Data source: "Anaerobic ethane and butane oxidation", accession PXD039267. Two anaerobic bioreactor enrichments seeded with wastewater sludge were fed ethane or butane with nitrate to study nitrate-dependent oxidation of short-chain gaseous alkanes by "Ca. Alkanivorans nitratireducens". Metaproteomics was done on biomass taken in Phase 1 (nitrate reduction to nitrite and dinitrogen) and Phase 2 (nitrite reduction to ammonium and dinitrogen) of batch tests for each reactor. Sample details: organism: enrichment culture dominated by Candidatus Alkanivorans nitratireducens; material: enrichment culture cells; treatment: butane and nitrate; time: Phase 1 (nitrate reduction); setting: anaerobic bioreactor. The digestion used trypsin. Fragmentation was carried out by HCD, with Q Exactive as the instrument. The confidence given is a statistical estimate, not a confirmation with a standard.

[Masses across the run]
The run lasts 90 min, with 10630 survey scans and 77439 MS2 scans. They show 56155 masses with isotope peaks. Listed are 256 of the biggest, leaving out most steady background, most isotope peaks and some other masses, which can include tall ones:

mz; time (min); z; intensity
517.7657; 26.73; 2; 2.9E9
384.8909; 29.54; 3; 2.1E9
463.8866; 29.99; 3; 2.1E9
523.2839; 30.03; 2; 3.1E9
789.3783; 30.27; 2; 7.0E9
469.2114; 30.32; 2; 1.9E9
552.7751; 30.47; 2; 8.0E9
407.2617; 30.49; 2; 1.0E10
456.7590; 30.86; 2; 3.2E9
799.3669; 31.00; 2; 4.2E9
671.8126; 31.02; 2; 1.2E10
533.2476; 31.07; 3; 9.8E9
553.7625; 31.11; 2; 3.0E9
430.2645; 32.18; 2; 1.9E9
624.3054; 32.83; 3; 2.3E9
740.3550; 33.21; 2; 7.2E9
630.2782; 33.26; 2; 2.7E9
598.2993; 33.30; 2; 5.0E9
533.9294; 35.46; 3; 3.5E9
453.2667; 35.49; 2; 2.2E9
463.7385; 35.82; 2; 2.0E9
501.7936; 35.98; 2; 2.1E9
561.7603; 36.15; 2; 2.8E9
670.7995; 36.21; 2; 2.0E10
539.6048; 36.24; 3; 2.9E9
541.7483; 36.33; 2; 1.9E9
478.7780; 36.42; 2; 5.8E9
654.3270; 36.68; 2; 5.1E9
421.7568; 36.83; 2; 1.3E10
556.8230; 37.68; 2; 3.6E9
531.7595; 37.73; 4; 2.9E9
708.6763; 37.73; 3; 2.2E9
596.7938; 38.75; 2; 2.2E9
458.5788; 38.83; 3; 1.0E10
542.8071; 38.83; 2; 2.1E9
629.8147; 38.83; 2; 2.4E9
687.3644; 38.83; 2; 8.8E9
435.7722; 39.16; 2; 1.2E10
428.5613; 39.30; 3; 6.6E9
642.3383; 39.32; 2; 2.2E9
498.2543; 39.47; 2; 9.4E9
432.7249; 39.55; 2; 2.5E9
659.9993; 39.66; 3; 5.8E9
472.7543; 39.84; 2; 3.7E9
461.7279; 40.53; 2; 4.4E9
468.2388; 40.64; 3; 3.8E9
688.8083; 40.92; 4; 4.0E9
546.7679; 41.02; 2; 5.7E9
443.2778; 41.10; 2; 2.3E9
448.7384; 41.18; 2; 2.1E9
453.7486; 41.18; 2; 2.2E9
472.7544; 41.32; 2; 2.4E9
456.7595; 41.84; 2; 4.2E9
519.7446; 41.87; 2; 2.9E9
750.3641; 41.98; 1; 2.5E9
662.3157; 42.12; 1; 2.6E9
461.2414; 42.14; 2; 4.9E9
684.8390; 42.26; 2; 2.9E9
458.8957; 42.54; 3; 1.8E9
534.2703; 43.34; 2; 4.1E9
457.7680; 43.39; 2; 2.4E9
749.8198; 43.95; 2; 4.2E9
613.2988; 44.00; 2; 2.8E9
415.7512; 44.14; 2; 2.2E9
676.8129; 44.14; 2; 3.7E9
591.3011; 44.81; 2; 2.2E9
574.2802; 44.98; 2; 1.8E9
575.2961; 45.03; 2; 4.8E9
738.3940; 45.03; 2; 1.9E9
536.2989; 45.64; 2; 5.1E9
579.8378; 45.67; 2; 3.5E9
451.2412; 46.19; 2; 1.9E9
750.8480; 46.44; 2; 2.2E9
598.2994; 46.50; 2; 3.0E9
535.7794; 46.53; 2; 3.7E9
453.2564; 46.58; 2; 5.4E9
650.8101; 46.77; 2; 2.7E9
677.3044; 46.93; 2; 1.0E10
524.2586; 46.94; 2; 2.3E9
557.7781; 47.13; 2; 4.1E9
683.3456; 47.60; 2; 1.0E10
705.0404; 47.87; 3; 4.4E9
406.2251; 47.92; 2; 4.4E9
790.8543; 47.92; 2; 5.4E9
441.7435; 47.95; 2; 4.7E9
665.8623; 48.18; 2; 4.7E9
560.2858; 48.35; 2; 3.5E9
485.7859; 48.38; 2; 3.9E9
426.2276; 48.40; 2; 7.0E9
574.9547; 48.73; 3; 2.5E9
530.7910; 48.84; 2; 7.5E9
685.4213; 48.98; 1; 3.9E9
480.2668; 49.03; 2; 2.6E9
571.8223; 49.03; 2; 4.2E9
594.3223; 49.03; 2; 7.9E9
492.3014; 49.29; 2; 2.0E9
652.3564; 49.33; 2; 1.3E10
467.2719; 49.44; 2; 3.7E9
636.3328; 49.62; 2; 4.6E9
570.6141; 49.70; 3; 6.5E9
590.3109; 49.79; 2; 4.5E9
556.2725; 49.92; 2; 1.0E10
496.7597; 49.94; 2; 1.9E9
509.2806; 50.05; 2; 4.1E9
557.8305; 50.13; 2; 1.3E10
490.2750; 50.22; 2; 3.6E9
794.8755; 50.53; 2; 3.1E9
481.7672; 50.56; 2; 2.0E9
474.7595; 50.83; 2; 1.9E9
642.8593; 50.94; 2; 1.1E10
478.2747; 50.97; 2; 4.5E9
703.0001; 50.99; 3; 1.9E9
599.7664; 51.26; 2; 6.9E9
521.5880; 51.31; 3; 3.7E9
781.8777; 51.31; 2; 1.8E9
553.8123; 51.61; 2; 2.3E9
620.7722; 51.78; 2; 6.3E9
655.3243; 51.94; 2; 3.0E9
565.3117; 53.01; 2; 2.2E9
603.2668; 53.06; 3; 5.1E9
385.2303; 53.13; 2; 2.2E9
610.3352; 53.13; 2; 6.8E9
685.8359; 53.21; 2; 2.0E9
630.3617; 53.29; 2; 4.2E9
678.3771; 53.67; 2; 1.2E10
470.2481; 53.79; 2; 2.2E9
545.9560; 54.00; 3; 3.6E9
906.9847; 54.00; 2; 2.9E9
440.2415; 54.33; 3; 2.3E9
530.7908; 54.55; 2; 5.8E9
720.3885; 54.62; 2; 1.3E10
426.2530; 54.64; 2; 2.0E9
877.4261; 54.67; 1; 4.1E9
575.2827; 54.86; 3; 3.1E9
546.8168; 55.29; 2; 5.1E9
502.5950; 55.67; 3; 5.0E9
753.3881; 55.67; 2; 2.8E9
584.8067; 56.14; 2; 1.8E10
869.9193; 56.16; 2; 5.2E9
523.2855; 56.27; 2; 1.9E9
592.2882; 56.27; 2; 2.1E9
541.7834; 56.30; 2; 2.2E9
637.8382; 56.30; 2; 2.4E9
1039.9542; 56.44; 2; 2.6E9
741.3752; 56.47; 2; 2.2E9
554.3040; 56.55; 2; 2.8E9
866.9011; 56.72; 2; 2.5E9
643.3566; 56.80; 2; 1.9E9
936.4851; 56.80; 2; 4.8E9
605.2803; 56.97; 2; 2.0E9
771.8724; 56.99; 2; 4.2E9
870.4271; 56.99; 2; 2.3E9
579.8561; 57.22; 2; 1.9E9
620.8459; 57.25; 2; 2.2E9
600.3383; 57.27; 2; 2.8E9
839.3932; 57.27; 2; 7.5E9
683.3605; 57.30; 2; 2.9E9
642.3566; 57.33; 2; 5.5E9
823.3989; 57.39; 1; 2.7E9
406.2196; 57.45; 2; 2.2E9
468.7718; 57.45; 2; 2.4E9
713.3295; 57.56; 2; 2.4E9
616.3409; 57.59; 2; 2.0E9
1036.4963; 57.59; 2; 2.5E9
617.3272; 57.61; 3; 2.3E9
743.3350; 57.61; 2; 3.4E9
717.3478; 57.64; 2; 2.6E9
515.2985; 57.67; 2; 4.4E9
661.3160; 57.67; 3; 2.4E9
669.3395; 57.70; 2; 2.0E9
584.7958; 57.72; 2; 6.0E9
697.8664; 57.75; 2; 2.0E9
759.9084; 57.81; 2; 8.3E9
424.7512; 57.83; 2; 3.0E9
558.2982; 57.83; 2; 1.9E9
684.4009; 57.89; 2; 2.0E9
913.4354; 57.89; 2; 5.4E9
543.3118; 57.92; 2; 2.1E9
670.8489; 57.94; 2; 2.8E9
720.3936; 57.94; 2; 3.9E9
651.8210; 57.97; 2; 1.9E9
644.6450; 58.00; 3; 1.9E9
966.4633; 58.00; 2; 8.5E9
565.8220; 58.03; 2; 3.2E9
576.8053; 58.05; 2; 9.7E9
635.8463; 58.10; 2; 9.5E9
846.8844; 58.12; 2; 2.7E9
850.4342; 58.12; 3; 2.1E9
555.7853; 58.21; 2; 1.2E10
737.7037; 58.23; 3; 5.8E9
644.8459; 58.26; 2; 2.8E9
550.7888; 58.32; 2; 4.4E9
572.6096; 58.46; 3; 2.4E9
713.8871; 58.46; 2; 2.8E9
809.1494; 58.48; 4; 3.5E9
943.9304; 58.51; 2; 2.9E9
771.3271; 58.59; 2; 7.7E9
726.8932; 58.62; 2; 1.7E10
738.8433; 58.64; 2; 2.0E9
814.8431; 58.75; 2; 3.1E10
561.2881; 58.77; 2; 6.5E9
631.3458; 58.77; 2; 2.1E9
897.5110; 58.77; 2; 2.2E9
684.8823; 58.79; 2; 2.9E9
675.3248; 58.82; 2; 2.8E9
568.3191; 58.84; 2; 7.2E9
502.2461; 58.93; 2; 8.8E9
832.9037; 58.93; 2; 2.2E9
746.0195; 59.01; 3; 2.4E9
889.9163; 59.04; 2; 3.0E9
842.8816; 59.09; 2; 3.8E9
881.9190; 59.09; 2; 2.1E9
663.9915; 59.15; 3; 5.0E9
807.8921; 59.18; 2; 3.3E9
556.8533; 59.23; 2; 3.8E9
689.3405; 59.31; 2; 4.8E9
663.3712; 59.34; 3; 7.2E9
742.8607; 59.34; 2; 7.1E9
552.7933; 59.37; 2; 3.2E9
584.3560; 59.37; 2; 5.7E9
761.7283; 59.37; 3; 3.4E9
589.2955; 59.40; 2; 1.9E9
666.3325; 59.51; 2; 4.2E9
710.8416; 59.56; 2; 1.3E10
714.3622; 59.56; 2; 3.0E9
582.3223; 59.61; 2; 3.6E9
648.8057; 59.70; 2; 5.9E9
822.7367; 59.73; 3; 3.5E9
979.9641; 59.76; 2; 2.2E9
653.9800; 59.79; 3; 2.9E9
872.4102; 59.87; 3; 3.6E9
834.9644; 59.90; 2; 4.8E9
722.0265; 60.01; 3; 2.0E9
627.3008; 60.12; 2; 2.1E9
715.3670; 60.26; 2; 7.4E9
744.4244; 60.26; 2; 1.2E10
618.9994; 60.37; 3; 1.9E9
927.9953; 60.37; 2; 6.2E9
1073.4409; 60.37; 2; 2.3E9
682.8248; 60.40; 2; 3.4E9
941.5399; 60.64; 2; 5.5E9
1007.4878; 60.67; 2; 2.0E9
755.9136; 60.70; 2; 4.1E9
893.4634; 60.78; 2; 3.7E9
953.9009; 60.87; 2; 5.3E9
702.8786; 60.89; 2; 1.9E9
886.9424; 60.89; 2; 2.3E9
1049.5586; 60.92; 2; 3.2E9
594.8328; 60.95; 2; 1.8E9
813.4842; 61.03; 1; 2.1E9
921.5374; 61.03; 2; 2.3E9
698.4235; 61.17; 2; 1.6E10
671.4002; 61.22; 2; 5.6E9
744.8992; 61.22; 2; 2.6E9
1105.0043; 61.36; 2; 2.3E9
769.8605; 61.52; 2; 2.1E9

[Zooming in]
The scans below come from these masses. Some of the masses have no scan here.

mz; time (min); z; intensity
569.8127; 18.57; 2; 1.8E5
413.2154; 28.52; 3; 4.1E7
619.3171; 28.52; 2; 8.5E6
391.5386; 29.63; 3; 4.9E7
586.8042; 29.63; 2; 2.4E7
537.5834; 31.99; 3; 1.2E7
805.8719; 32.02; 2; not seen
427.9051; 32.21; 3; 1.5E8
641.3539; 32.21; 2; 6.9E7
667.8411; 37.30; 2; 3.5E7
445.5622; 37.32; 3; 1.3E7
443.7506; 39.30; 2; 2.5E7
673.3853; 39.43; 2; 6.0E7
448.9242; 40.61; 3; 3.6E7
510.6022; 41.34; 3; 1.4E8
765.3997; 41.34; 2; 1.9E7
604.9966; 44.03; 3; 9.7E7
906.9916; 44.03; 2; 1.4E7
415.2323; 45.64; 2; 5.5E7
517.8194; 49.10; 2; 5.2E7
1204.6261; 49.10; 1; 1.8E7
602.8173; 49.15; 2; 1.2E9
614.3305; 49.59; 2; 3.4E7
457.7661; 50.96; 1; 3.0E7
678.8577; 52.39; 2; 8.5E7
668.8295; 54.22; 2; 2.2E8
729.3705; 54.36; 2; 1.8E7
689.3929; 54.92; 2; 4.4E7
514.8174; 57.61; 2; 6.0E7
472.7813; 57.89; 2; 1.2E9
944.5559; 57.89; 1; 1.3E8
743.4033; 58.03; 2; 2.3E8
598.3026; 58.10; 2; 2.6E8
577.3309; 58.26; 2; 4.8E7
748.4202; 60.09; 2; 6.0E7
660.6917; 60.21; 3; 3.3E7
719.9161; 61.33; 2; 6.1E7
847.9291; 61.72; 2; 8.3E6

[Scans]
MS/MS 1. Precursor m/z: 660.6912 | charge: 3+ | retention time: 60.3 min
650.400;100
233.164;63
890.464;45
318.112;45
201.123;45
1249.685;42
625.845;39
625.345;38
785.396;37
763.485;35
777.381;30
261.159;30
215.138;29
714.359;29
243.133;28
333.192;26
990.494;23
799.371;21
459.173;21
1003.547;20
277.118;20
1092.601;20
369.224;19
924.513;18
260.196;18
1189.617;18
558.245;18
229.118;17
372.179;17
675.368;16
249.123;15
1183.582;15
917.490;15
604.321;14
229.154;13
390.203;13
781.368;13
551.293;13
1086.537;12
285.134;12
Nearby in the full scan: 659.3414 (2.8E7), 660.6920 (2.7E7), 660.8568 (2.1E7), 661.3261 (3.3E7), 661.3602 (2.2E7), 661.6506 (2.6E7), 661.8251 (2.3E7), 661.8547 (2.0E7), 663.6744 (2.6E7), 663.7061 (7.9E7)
Likeliest peptide: LFELEVPEIHDGLVEIK
Confidence: favoured
Ions assigned: 260.196: y2, 1249.685: y11, 625.345: y11 2+, 261.159: b2, 390.203: b3, 604.321: b10 2+, 917.490: b16 2+, 1189.617: b10-H2O, 233.164: a2, 372.179: ELE internal, 625.845: y11 2+ isotope

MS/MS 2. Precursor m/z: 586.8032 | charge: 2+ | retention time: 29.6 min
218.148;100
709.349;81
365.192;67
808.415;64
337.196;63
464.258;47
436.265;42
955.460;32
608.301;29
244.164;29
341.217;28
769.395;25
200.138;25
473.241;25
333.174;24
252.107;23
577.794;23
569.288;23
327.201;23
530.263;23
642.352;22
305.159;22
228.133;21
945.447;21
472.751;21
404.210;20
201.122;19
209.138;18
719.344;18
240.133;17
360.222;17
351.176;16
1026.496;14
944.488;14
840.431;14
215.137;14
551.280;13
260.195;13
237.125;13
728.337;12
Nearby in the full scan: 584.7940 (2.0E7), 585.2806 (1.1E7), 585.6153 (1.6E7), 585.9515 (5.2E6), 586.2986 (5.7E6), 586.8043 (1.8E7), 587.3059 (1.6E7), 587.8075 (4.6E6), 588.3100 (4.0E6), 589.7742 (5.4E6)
Likeliest peptide: LGGHVTGFADAK
Confidence: secure
Ions assigned: 218.148: y2, 333.174: y3, 404.210: y4, 551.280: y5, 608.301: y6, 709.349: y7, 808.415: y8, 473.241: y9 2+, 530.263: y11 2+, 228.133: b3, 365.192: b4, 464.258: b5, 769.395: b8, 840.431: b9, 955.460: b10, 1026.496: b11, 201.122: y2-NH3, 200.138: a3, 337.196: a4, 436.265: a5, 577.794: p-H2O 2+, 252.107: GGH internal, 351.176: GGHV internal

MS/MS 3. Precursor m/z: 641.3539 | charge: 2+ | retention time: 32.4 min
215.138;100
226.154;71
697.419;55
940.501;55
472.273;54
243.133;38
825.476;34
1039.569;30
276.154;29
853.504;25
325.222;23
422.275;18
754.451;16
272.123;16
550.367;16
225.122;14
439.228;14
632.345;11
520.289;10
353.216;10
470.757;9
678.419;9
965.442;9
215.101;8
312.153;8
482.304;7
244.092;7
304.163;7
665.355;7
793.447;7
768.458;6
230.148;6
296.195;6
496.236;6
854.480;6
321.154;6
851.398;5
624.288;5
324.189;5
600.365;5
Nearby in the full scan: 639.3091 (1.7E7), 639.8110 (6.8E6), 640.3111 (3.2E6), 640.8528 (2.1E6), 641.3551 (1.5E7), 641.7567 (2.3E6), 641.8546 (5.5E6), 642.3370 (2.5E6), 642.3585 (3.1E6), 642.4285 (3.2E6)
Likeliest peptide: ELVDGAPKPVKE
Confidence: secure
Ions assigned: 276.154: y2, 472.273: y4, 600.365: y5, 697.419: y6, 768.458: y7, 825.476: y8, 940.501: y9, 470.757: y9 2+, 1039.569: y10, 520.289: y10 2+, 243.133: b2, 225.122: b2-H2O, 324.189: b3-H2O, 496.236: b5-H2O, 215.138: a2, 632.345: p-H2O 2+, 215.101: VD internal, 226.154: PK internal, 244.092: DGA internal, 272.123: VDG internal, 325.222: KPV internal, 422.275: PKPV internal, 550.367: PKPVK internal

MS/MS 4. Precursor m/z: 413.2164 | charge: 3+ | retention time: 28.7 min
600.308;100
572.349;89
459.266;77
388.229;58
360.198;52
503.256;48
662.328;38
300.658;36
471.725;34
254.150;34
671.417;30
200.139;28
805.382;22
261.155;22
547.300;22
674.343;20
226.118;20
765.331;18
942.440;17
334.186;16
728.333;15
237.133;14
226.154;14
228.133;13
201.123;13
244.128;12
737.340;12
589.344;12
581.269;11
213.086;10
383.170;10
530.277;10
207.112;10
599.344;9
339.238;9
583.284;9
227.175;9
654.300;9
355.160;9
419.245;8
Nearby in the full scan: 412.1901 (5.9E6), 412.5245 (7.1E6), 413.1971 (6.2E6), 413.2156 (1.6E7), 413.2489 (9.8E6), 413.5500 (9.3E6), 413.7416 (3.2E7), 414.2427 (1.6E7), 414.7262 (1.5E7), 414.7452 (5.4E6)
Likeliest peptide: VPVHMGDQINK
Confidence: probable
Ions assigned: 261.155: y2, 674.343: y6, 805.382: y7, 942.440: y8, 471.725: y8 2+, 244.128: y2-NH3, 334.186: PVH internal

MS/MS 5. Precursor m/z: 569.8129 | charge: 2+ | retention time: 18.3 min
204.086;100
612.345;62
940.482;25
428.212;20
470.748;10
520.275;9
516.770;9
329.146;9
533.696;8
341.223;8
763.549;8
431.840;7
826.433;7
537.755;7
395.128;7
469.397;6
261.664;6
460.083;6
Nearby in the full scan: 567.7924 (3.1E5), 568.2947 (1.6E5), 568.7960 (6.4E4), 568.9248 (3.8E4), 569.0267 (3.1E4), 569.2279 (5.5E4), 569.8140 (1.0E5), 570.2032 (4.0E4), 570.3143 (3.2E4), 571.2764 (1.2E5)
Likeliest peptide: VVNDVPPKDR
Confidence: secure
Ions assigned: 612.345: y5, 826.433: y7, 940.482: y8, 470.748: y8 2+, 520.275: y9 2+, 428.212: b4, 329.146: VND internal

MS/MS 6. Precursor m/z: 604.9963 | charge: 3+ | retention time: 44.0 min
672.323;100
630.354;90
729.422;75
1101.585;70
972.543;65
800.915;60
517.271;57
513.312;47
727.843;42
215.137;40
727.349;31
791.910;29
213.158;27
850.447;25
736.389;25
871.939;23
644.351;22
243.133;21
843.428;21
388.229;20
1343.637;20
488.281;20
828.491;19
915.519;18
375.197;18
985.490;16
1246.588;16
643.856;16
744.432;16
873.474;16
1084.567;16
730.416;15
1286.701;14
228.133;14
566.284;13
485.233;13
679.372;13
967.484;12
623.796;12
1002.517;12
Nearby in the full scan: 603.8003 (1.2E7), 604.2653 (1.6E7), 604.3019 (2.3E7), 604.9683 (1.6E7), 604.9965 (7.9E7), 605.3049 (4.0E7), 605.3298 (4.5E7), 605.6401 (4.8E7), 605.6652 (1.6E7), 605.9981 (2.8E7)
Likeliest peptide: IVENAGKEGSVVIENVR
Confidence: secure
Ions assigned: 388.229: y3, 517.271: y4, 630.354: y5, 729.422: y6, 828.491: y7, 915.519: y8, 972.543: y9, 1101.585: y10, 1286.701: y12, 643.856: y12 2+, 679.372: y13 2+, 736.389: y14 2+, 800.915: y15 2+, 850.447: y16 2+, 213.158: b2, 985.490: b10, 1084.567: b11, 791.910: y15-H2O 2+, 967.484: b10-H2O, 215.137: IE-CO internal, 243.133: IE internal

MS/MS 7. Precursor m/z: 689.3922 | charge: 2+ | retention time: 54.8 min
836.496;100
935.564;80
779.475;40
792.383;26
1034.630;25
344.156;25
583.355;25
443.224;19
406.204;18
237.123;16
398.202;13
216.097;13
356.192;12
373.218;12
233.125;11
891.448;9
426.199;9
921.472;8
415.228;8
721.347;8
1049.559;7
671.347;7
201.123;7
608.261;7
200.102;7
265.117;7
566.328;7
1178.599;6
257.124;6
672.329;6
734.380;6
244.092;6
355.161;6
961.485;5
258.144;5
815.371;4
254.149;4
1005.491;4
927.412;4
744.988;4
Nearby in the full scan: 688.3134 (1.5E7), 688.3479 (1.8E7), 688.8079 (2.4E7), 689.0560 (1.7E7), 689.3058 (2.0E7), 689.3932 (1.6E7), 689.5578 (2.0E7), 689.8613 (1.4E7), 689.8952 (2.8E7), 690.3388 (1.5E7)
Likeliest peptide: SGAQVVGPVPLPTR
Confidence: secure
Ions assigned: 373.218: y3, 583.355: y5, 779.475: y7, 836.496: y8, 935.564: y9, 1034.630: y10, 216.097: b3, 344.156: b4, 443.224: b5, 356.192: y3-NH3, 566.328: y5-NH3, 426.199: b5-NH3, 415.228: a5, 200.102: AQ internal, 254.149: VGP internal, 257.124: GAQ internal

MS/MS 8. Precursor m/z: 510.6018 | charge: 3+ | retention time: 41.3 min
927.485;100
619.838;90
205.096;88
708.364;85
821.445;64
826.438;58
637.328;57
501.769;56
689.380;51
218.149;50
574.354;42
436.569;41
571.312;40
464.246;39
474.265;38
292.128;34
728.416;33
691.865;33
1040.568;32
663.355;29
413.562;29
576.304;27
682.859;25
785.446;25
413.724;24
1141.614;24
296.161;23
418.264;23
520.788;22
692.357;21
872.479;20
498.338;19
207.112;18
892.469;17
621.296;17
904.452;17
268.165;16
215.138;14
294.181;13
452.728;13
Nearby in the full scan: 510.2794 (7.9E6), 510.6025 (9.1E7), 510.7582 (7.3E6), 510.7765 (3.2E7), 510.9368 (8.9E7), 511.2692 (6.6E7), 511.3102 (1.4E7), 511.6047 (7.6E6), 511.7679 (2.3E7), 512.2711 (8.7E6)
Likeliest peptide: FGSPTITHDGVTVAK
Confidence: secure
Ions assigned: 218.149: y2, 418.264: y4, 574.354: y6, 689.380: y7, 826.438: y8, 413.724: y8 2+, 927.485: y9, 464.246: y9 2+, 1040.568: y10, 520.788: y10 2+, 1141.614: y11, 571.312: y11 2+, 619.838: y12 2+, 413.562: y12 3+, 663.355: y13 2+, 691.865: y14 2+, 205.096: b2, 292.128: b3, 682.859: y14-H2O 2+, 215.138: TI internal

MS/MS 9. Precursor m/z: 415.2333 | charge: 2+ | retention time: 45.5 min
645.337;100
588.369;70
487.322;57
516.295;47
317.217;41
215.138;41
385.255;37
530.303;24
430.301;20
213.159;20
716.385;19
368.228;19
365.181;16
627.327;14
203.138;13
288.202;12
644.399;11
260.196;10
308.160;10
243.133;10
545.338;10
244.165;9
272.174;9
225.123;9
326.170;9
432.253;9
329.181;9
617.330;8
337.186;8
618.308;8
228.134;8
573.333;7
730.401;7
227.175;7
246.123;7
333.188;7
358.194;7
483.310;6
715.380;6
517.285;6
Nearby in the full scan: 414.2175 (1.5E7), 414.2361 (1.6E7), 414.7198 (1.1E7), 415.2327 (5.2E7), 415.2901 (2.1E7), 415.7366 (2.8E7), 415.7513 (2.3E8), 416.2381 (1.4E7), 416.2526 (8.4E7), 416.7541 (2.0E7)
Likeliest peptide: unknown

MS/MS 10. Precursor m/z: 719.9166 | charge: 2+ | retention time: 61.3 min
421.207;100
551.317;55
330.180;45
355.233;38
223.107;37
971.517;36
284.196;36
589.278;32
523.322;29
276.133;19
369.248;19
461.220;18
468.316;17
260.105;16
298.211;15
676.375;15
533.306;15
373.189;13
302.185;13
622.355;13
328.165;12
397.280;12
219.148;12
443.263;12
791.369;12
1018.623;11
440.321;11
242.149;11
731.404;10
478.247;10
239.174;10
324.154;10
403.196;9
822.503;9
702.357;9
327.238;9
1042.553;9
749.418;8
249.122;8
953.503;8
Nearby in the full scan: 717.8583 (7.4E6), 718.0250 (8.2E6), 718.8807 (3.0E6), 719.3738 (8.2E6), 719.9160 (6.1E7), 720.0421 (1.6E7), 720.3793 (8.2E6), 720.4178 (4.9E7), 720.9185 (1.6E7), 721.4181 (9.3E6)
Likeliest peptide: VAILAPLSGPVPTFG
Confidence: secure
Ions assigned: 223.107: y2, 324.154: y3, 421.207: y4, 971.517: y10, 1042.553: y11, 284.196: b3, 397.280: b4, 468.316: b5, 822.503: b9, 1018.623: b11, 403.196: y4-H2O, 953.503: y10-H2O, 440.321: a5, 298.211: AIL internal, 369.248: AILA internal, 551.317: PLSGPV internal

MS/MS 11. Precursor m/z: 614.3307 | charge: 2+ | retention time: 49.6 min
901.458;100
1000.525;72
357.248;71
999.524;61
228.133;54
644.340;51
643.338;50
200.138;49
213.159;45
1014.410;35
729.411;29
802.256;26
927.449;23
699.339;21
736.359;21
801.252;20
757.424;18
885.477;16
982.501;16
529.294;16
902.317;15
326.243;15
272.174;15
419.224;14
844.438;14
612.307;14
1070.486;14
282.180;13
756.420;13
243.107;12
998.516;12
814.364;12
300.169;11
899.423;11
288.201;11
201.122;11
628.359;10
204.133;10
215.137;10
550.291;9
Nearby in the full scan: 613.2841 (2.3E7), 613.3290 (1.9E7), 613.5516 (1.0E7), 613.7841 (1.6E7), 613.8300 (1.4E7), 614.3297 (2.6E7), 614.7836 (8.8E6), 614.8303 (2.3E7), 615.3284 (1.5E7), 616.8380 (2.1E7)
Likeliest peptide: AGVVGDTVGDPLK
Confidence: secure
Ions assigned: 357.248: y3, 529.294: y5, 628.359: y6, 729.411: y7, 844.438: y8, 901.458: y9, 1000.525: y10, 228.133: b3, 200.138: a3, 201.122: TV internal

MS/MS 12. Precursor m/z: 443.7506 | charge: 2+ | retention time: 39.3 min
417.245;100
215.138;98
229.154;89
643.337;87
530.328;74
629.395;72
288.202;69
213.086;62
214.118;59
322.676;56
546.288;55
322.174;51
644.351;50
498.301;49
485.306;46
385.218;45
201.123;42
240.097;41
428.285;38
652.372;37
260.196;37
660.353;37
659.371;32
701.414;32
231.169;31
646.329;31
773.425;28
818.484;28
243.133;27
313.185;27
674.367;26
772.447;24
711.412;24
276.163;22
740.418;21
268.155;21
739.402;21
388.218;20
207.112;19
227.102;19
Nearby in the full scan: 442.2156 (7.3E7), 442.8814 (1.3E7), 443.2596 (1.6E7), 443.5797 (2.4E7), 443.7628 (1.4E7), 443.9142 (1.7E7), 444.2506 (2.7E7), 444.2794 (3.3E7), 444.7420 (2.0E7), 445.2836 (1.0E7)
Likeliest peptide: no confident match

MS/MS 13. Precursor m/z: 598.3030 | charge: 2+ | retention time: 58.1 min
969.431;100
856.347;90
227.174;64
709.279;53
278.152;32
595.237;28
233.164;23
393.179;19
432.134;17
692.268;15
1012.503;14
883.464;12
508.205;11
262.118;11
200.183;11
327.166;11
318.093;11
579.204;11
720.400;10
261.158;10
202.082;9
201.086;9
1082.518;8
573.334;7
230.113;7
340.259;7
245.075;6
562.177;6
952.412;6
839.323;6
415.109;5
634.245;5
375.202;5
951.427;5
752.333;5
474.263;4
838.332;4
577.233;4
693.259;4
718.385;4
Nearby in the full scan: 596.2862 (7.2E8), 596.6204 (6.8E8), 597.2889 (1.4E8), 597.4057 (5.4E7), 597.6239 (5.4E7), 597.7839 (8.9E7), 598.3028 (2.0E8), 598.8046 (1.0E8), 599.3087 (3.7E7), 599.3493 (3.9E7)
Likeliest peptide: LIIFNSDDMK
Confidence: secure
Ions assigned: 278.152: y2, 393.179: y3, 508.205: y4, 595.237: y5, 709.279: y6, 856.347: y7, 969.431: y8, 1082.518: y9, 227.174: b2, 340.259: b3, 577.233: y5-H2O, 838.332: y7-H2O, 839.323: y7-NH3, 951.427: y8-H2O, 952.412: y8-NH3, 202.082: NS internal, 233.164: IF-CO internal, 261.158: IF internal, 262.118: FN internal, 318.093: SDD internal, 375.202: IFN internal, 432.134: NSDD internal

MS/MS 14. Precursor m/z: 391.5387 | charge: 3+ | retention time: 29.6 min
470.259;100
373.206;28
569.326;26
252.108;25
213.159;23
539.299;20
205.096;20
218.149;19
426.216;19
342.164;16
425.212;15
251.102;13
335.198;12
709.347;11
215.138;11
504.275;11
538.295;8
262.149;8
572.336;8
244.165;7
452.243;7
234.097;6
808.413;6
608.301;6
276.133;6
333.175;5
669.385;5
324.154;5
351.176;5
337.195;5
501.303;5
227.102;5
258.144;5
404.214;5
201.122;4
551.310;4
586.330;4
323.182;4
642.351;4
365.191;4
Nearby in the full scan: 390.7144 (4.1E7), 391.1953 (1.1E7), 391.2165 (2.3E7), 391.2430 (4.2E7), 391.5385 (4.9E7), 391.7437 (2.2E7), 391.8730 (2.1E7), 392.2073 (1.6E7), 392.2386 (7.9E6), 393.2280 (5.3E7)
The same neutral mass as scan 2, in a different charge state and at about the same time. The peaks in common include that scan's b4, y2, y3, y4, y6, y7 and y8.
Likeliest peptide: LGGHVTGFADAK
Confidence: probable
Ions assigned: 218.149: y2, 333.175: y3, 404.214: y4, 608.301: y6, 709.347: y7, 808.413: y8, 365.191: b4, 201.122: y2-NH3, 337.195: a4

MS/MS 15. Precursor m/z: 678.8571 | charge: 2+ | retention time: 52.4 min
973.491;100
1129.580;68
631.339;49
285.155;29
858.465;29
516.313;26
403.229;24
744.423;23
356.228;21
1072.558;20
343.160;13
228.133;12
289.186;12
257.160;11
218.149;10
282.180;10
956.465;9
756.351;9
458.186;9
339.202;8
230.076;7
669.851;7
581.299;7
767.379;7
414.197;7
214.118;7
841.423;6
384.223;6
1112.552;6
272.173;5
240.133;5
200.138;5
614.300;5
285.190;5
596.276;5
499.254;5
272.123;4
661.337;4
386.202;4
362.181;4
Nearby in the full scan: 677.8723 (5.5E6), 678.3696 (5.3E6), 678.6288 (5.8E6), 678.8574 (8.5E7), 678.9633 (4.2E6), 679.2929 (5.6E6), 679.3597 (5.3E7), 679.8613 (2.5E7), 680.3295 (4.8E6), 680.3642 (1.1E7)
Likeliest peptide: AGVGVDNIDLNAAK
Confidence: secure
Ions assigned: 218.149: y2, 289.186: y3, 403.229: y4, 516.313: y5, 631.339: y6, 744.423: y7, 858.465: y8, 973.491: y9, 1072.558: y10, 1129.580: y11, 228.133: b3, 285.155: b4, 384.223: b5, 499.254: b6, 386.202: y4-NH3, 956.465: y9-NH3, 1112.552: y11-NH3, 200.138: a3, 257.160: a4, 356.228: a5, 669.851: p-H2O 2+, 214.118: GVG internal, 230.076: DN internal, 272.123: GVD internal, 343.160: DNI internal, 414.197: DLNA internal, 458.186: DNID internal

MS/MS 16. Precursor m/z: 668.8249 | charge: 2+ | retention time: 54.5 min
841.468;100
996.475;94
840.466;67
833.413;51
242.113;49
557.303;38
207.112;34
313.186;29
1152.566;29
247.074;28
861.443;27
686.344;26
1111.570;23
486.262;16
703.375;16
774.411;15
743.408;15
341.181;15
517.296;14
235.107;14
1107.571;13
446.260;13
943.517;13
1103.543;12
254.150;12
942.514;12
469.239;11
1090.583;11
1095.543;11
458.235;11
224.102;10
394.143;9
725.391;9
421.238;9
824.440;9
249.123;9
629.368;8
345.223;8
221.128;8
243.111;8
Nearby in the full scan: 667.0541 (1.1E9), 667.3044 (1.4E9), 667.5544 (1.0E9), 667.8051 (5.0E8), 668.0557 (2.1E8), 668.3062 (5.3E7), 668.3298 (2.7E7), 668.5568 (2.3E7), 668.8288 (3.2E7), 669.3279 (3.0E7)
Likeliest peptide: SPGVYFEAPVDR
Confidence: probable
Ions assigned: 486.262: y4, 557.303: y5, 686.344: y6, 833.413: y7, 996.475: y8, 1095.543: y9, 1152.566: y10, 242.113: b3, 341.181: b4, 469.239: y4-NH3, 224.102: b3-H2O, 313.186: a4, 254.150: PGV internal

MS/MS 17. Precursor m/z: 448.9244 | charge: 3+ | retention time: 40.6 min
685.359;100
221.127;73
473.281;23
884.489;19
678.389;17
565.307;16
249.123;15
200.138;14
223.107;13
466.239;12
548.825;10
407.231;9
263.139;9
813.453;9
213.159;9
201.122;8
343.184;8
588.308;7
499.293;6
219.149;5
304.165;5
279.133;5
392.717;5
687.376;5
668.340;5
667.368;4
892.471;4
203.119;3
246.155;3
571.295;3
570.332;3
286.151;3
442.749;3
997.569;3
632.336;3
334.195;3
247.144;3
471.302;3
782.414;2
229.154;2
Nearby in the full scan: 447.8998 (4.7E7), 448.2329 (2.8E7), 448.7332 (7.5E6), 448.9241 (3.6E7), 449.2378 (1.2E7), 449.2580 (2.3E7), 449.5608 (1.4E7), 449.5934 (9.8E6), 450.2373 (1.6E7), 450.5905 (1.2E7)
Likeliest peptide: TFVLAKPDAVQR
Confidence: secure
Ions assigned: 473.281: y4, 588.308: y5, 685.359: y6, 343.184: y6 2+, 813.453: y7, 407.231: y7 2+, 884.489: y8, 442.749: y8 2+, 997.569: y9, 499.293: y9 2+, 548.825: y10 2+, 249.123: b2, 286.151: y2-NH3, 668.340: y6-NH3, 221.127: a2, 200.138: AK internal, 213.159: VL internal, 219.149: FV-CO internal, 247.144: FV internal

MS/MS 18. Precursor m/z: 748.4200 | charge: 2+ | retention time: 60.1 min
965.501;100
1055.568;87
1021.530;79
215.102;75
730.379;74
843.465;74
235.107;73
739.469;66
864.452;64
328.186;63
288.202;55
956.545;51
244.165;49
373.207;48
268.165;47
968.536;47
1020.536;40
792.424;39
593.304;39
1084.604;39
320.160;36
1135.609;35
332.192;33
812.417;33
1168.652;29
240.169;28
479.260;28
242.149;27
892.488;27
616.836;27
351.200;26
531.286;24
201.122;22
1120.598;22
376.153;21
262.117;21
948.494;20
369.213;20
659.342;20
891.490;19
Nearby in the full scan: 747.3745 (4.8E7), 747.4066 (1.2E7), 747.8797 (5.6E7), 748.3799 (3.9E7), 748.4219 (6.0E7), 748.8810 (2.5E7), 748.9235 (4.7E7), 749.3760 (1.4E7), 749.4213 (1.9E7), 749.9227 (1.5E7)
Likeliest peptide: DVLLSGGDPLTLAPK
Confidence: probable
Ions assigned: 244.165: y2, 739.469: y7, 968.536: y10, 1055.568: y11, 1168.652: y12, 215.102: b2, 328.186: b3

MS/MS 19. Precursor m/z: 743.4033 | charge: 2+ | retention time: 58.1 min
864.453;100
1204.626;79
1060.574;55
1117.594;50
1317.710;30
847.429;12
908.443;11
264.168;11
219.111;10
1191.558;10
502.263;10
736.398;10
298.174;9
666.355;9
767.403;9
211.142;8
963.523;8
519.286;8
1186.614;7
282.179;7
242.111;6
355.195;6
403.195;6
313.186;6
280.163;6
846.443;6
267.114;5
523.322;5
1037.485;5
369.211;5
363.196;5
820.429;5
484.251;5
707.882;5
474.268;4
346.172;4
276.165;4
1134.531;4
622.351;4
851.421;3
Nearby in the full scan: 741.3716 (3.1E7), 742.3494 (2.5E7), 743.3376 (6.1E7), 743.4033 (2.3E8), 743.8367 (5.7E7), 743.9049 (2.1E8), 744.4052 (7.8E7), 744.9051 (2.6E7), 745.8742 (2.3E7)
Likeliest peptide: APLSGPVPTFGVSTR
Confidence: secure
Ions assigned: 276.165: y2, 363.196: y3, 519.286: y5, 666.355: y6, 767.403: y7, 864.453: y8, 963.523: y9, 1060.574: y10, 1117.594: y11, 1204.626: y12, 1317.710: y13, 707.882: y14 2+, 282.179: b3, 369.211: b4, 622.351: b7, 346.172: y3-NH3, 502.263: y5-NH3, 846.443: y8-H2O, 847.429: y8-NH3, 1186.614: y12-H2O, 264.168: b3-H2O, 211.142: PL internal, 242.111: SGP internal, 280.163: PLS-H2O internal, 298.174: PLS internal, 355.195: PLSG internal, 403.195: PTFG internal

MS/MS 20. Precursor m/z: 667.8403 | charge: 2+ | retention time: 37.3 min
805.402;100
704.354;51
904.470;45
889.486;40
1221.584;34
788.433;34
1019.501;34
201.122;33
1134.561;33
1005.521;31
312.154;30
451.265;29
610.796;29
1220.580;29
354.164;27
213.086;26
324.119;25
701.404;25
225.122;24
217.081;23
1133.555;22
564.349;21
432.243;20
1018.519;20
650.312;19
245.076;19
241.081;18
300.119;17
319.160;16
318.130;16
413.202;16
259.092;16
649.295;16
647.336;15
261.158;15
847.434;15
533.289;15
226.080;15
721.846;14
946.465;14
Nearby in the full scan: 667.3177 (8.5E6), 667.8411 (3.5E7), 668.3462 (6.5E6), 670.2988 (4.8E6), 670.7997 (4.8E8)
Likeliest peptide: LSETVTGNTLGDK
Confidence: secure
Ions assigned: 319.160: y3, 432.243: y4, 533.289: y5, 647.336: y6, 704.354: y7, 805.402: y8, 904.470: y9, 1005.521: y10, 1134.561: y11, 1221.584: y12, 201.122: b2, 312.154: b3-H2O, 413.202: b4-H2O, 217.081: SE internal, 300.119: SET-H2O internal, 318.130: SET internal

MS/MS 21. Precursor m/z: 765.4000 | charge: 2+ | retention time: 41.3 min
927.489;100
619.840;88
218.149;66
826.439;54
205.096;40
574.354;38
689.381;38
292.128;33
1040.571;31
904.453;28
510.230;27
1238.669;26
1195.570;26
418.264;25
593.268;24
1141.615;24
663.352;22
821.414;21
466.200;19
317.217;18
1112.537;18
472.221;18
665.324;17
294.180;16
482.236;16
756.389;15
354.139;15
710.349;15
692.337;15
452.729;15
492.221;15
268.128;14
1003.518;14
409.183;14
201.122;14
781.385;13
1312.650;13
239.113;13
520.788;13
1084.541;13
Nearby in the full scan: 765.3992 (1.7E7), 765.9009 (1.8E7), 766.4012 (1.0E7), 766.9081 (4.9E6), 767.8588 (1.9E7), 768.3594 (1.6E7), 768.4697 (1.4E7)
The same neutral mass as scan 8, at another charge and at about the same time. Recurring here: that scan's y7, y8, y9, y10, y10 2+, y11, y12 2+ and y13 2+.
Likeliest peptide: FGSPTITHDGVTVAK
Confidence: secure
Ions assigned: 218.149: y2, 317.217: y3, 418.264: y4, 574.354: y6, 689.381: y7, 826.439: y8, 927.489: y9, 1040.571: y10, 520.788: y10 2+, 1141.615: y11, 1238.669: y12, 619.840: y12 2+, 663.352: y13 2+, 205.096: b2, 292.128: b3, 1112.537: b11, 1312.650: b13, 201.122: y2-NH3, 472.221: b5-H2O, 1195.570: b12-H2O, 1084.541: a11, 756.389: p-H2O 2+, 239.113: TH internal, 354.139: THD internal, 409.183: HDGV internal, 665.324: PTITHD internal

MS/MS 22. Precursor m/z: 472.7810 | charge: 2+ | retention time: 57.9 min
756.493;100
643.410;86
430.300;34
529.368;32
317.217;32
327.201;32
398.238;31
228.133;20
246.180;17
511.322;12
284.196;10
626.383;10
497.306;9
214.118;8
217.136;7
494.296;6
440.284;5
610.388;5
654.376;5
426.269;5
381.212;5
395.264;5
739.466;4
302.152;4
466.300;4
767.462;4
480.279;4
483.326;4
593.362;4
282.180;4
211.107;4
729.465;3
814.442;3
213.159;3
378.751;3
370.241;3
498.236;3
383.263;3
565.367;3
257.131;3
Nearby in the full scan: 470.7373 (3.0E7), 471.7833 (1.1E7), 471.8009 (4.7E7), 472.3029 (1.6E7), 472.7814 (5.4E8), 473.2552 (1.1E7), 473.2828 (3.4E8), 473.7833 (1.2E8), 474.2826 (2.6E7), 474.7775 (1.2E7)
Likeliest peptide: GMLNVLAVK
Confidence: secure
Ions assigned: 246.180: y2, 317.217: y3, 430.300: y4, 529.368: y5, 643.410: y6, 756.493: y7, 378.751: y7 2+, 302.152: b3, 626.383: y6-NH3, 739.466: y7-NH3, 370.241: y7-NH3 2+, 498.236: b5-NH3, 213.159: VL internal, 214.118: NV internal, 228.133: LN internal, 284.196: VLA internal, 327.201: LNV internal, 383.263: VLAV internal, 398.238: NVLA internal, 440.284: LNVL internal

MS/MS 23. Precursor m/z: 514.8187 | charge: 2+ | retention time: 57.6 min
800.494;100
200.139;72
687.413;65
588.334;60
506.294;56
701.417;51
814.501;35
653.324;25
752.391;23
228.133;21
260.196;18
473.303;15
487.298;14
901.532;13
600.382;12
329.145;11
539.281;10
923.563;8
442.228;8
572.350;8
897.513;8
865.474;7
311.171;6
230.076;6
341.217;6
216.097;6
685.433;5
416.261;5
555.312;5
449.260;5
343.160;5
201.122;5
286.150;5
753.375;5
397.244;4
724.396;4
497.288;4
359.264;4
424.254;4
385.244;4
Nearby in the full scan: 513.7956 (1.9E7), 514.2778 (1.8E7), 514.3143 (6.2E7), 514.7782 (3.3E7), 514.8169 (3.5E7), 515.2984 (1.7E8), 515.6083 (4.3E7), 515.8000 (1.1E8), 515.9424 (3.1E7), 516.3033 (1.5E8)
Likeliest peptide: NIISLAIQR picked at isotope +1
Confidence: secure
Ions assigned: 416.261: y3, 487.298: y4, 600.382: y5, 687.413: y6, 800.494: y7, 228.133: b2, 341.217: b3, 286.150: y2-NH3, 200.139: a2, 201.122: IS internal, 385.244: ISLA internal

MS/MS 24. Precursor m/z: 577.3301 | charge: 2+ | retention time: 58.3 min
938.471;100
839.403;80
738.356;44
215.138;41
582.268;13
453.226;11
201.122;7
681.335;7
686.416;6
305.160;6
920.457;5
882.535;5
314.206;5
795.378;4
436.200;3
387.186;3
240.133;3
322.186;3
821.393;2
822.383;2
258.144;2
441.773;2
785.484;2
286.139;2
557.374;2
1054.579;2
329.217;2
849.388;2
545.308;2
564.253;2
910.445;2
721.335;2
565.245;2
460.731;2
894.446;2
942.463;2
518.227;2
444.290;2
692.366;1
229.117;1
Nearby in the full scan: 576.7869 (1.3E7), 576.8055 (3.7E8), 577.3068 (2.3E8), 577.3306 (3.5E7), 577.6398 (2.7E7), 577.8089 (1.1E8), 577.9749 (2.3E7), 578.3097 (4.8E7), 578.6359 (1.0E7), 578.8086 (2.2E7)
Likeliest peptide: VGDPVEIVGLR
Confidence: probable
Ions assigned: 444.290: y4, 557.374: y5, 686.416: y6, 785.484: y7, 882.535: y8, 441.773: y8 2+, 1054.579: y10

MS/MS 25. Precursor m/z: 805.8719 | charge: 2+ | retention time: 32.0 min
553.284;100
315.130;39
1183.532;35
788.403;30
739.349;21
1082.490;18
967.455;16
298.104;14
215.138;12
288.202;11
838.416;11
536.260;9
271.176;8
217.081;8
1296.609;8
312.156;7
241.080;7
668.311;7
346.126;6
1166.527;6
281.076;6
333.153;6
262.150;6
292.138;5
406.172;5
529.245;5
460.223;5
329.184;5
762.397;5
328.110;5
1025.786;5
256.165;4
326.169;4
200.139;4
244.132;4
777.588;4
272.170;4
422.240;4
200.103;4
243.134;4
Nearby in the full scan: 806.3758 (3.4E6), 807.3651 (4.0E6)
Likeliest peptide: GQEITDEVADGPHSR
Confidence: secure
Ions assigned: 262.150: y2, 553.284: y5, 668.311: y6, 739.349: y7, 838.416: y8, 967.455: y9, 1082.490: y10, 1183.532: y11, 1296.609: y12, 315.130: b3, 536.260: y5-NH3, 298.104: b3-NH3, 215.138: IT internal, 217.081: TD internal, 243.134: EI internal, 292.138: GPH internal, 346.126: TDE internal

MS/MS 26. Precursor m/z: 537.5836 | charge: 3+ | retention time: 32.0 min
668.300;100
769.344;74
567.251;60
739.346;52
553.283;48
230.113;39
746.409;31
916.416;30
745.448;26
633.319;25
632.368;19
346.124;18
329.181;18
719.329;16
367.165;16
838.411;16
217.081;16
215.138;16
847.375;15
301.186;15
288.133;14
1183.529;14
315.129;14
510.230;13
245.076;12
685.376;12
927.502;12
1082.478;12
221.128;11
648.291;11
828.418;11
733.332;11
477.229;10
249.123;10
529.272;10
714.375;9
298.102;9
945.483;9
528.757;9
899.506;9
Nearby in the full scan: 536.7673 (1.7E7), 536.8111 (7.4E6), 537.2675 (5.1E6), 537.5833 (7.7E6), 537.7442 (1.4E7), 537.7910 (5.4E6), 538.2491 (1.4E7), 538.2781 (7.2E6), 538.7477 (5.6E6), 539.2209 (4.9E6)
Same neutral mass as scan 25, at another charge and at about the same time. Shared peaks include that scan's b3, y5, y6, y7, y8, y10 and y11.
Likeliest peptide: GQEITDEVADGPHSR
Confidence: secure
Ions assigned: 553.283: y5, 668.300: y6, 739.346: y7, 838.411: y8, 1082.478: y10, 1183.529: y11, 315.129: b3, 298.102: b3-NH3, 346.124: TDE internal

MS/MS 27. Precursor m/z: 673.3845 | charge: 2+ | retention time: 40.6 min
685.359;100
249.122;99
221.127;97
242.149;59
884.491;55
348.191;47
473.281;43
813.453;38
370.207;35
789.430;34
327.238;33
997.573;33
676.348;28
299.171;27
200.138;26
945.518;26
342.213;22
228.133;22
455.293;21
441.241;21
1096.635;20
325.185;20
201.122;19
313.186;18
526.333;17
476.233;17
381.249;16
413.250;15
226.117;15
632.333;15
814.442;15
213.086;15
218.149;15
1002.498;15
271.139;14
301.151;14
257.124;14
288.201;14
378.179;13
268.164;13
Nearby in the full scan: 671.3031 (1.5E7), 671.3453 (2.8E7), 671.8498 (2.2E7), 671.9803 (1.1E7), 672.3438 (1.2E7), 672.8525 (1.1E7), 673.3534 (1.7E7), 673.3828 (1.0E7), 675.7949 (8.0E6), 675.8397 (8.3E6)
Likeliest peptide: TFVLAKPDAVQR picked at isotope +1
Confidence: secure
Ions assigned: 473.281: y4, 685.359: y6, 813.453: y7, 884.491: y8, 997.573: y9, 1096.635: y10, 249.122: b2, 348.191: b3, 221.127: a2, 200.138: AK internal, 213.086: PD internal, 228.133: VQ internal, 299.171: AVQ internal

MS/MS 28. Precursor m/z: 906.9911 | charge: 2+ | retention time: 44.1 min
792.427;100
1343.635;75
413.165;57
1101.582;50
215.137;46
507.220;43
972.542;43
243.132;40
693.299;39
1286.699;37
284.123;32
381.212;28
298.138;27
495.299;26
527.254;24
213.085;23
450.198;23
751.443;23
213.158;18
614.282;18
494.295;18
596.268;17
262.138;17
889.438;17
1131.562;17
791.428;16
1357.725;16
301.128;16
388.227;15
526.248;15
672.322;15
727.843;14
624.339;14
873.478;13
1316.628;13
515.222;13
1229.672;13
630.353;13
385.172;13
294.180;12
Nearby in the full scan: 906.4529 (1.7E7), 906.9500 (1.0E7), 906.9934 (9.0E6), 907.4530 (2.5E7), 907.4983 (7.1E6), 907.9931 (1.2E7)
Same neutral mass as scan 6, in a different charge state and at about the same time. The peaks in common include that scan's b2, y3, y5, y9, y10 and y12.
Likeliest peptide: IVENAGKEGSVVIENVR
Confidence: secure
Ions assigned: 388.227: y3, 630.353: y5, 972.542: y9, 1101.582: y10, 1229.672: y11, 1286.699: y12, 1357.725: y13, 213.158: b2

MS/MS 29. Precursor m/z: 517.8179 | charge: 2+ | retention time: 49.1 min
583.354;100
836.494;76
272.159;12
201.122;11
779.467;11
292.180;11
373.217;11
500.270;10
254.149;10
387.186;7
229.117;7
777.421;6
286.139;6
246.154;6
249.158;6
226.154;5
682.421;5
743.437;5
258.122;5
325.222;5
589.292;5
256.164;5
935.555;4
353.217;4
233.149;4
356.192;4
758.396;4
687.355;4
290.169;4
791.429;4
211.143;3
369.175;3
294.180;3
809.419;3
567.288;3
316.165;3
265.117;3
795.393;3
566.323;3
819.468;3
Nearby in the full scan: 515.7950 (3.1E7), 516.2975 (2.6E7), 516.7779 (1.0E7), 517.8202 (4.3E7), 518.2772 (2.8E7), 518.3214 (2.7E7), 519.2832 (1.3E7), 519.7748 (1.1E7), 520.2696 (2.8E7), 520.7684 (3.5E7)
Relative to scan 7, the neutral mass is about 343.15 Da lighter. Recurring here: that scan's y3, y5, y7, y8 and y9.
Likeliest peptide: VVGPVPLPTR
Confidence: secure
Ions assigned: 373.217: y3, 583.354: y5, 292.180: y5 2+, 682.421: y6, 779.467: y7, 836.494: y8, 935.555: y9, 256.164: b3, 353.217: b4, 356.192: y3-NH3, 566.323: y5-NH3, 819.468: y8-NH3, 325.222: a4, 211.143: PL internal, 254.149: VGP internal, 294.180: PVP internal

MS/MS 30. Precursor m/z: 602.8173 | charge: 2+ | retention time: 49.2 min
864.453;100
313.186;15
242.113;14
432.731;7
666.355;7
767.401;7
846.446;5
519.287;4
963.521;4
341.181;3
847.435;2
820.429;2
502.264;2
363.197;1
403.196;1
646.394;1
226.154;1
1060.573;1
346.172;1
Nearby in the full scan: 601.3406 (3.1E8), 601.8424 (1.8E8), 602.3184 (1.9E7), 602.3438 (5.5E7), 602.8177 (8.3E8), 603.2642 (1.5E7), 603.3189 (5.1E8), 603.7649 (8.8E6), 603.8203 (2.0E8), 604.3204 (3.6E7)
Against scan 19, this peptide measures about 281.17 Da lighter. The peaks in common include scan 19's y3, y5, y6, y7, y8, y9 and y10. Shifted by that mass: scan 19's b7 to 341.181 (b4 here).
Likeliest peptide: SGPVPTFGVSTR
Confidence: secure
Ions assigned: 363.197: y3, 519.287: y5, 666.355: y6, 767.401: y7, 864.453: y8, 432.731: y8 2+, 963.521: y9, 1060.573: y10, 242.113: b3, 341.181: b4, 346.172: y3-NH3, 502.264: y5-NH3, 846.446: y8-H2O, 847.435: y8-NH3, 313.186: a4, 403.196: PTFG internal

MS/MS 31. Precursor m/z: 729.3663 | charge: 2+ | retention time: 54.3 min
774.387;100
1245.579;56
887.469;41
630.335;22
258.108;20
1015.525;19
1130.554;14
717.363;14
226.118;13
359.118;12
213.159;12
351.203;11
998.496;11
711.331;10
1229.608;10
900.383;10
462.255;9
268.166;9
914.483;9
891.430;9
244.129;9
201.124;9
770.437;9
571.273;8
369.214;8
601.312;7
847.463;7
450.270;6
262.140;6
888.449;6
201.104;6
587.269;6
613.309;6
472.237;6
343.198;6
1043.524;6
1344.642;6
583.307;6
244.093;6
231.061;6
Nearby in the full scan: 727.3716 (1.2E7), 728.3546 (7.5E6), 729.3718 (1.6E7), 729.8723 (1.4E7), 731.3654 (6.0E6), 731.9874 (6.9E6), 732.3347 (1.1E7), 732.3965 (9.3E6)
Likeliest peptide: IVDDQIGSPTWAR
Confidence: probable
Ions assigned: 630.335: y5, 717.363: y6, 774.387: y7, 887.469: y8, 1015.525: y9, 1130.554: y10, 1245.579: y11, 1344.642: y12, 213.159: b2, 571.273: b5, 613.309: y5-NH3, 998.496: y9-NH3, 231.061: DD internal, 244.093: DQ internal, 359.118: DDQ internal

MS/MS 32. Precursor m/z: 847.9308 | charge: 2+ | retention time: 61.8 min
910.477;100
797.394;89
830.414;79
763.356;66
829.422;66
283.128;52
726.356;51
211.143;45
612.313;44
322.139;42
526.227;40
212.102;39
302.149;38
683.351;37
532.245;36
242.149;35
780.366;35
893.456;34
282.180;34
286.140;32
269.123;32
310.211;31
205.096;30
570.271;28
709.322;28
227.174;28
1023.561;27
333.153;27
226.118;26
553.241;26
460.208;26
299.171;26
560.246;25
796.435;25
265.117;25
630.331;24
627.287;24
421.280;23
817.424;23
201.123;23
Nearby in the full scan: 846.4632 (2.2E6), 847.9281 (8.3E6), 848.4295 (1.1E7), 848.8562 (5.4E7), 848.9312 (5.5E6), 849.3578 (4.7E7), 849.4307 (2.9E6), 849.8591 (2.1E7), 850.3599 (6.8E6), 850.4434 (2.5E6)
Likeliest peptide: NPGMGLGVALLQGFGTY
Confidence: secure
Ions assigned: 283.128: y2, 212.102: b2, 269.123: b3, 570.271: b6, 627.287: b7, 726.356: b8, 797.394: b9, 910.477: b10, 1023.561: b11, 265.117: y2-H2O, 322.139: y3-H2O, 526.227: y5-H2O, 553.241: b6-NH3, 780.366: b9-NH3, 893.456: b10-NH3, 205.096: GF internal, 227.174: LL internal, 242.149: LQ internal, 299.171: LQG internal, 333.153: QGF internal

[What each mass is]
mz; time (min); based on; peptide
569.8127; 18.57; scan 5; VVNDVPPKDR
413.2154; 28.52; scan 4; VPVHMGDQINK
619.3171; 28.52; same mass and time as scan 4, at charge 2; VPVHMGDQINK
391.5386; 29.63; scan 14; LGGHVTGFADAK
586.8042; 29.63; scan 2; LGGHVTGFADAK
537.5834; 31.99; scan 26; GQEITDEVADGPHSR
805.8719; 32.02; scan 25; GQEITDEVADGPHSR
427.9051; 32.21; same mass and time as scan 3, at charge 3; ELVDGAPKPVKE
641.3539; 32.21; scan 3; ELVDGAPKPVKE
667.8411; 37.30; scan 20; LSETVTGNTLGDK
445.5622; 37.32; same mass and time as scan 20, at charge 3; LSETVTGNTLGDK
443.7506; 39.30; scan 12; unlabelled
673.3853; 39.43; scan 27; TFVLAKPDAVQR picked at isotope +1
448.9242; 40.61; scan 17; TFVLAKPDAVQR
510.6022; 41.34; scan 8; FGSPTITHDGVTVAK
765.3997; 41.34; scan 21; FGSPTITHDGVTVAK
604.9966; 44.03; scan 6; IVENAGKEGSVVIENVR
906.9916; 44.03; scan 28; IVENAGKEGSVVIENVR
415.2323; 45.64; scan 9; unlabelled
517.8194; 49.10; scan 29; VVGPVPLPTR
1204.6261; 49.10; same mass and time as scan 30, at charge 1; SGPVPTFGVSTR
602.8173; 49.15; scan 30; SGPVPTFGVSTR
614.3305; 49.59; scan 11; AGVVGDTVGDPLK
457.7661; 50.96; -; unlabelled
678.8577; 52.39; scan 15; AGVGVDNIDLNAAK
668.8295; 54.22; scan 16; SPGVYFEAPVDR
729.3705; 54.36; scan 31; IVDDQIGSPTWAR
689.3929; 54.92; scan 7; SGAQVVGPVPLPTR
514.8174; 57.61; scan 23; NIISLAIQR picked at isotope +1
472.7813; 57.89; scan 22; GMLNVLAVK
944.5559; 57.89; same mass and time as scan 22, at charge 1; GMLNVLAVK
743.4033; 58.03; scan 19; APLSGPVPTFGVSTR
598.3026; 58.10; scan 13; LIIFNSDDMK
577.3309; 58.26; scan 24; VGDPVEIVGLR
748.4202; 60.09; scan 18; DVLLSGGDPLTLAPK
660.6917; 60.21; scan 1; LFELEVPEIHDGLVEIK (uncertain)
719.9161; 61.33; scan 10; VAILAPLSGPVPTFG
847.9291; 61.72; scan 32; NPGMGLGVALLQGFGTY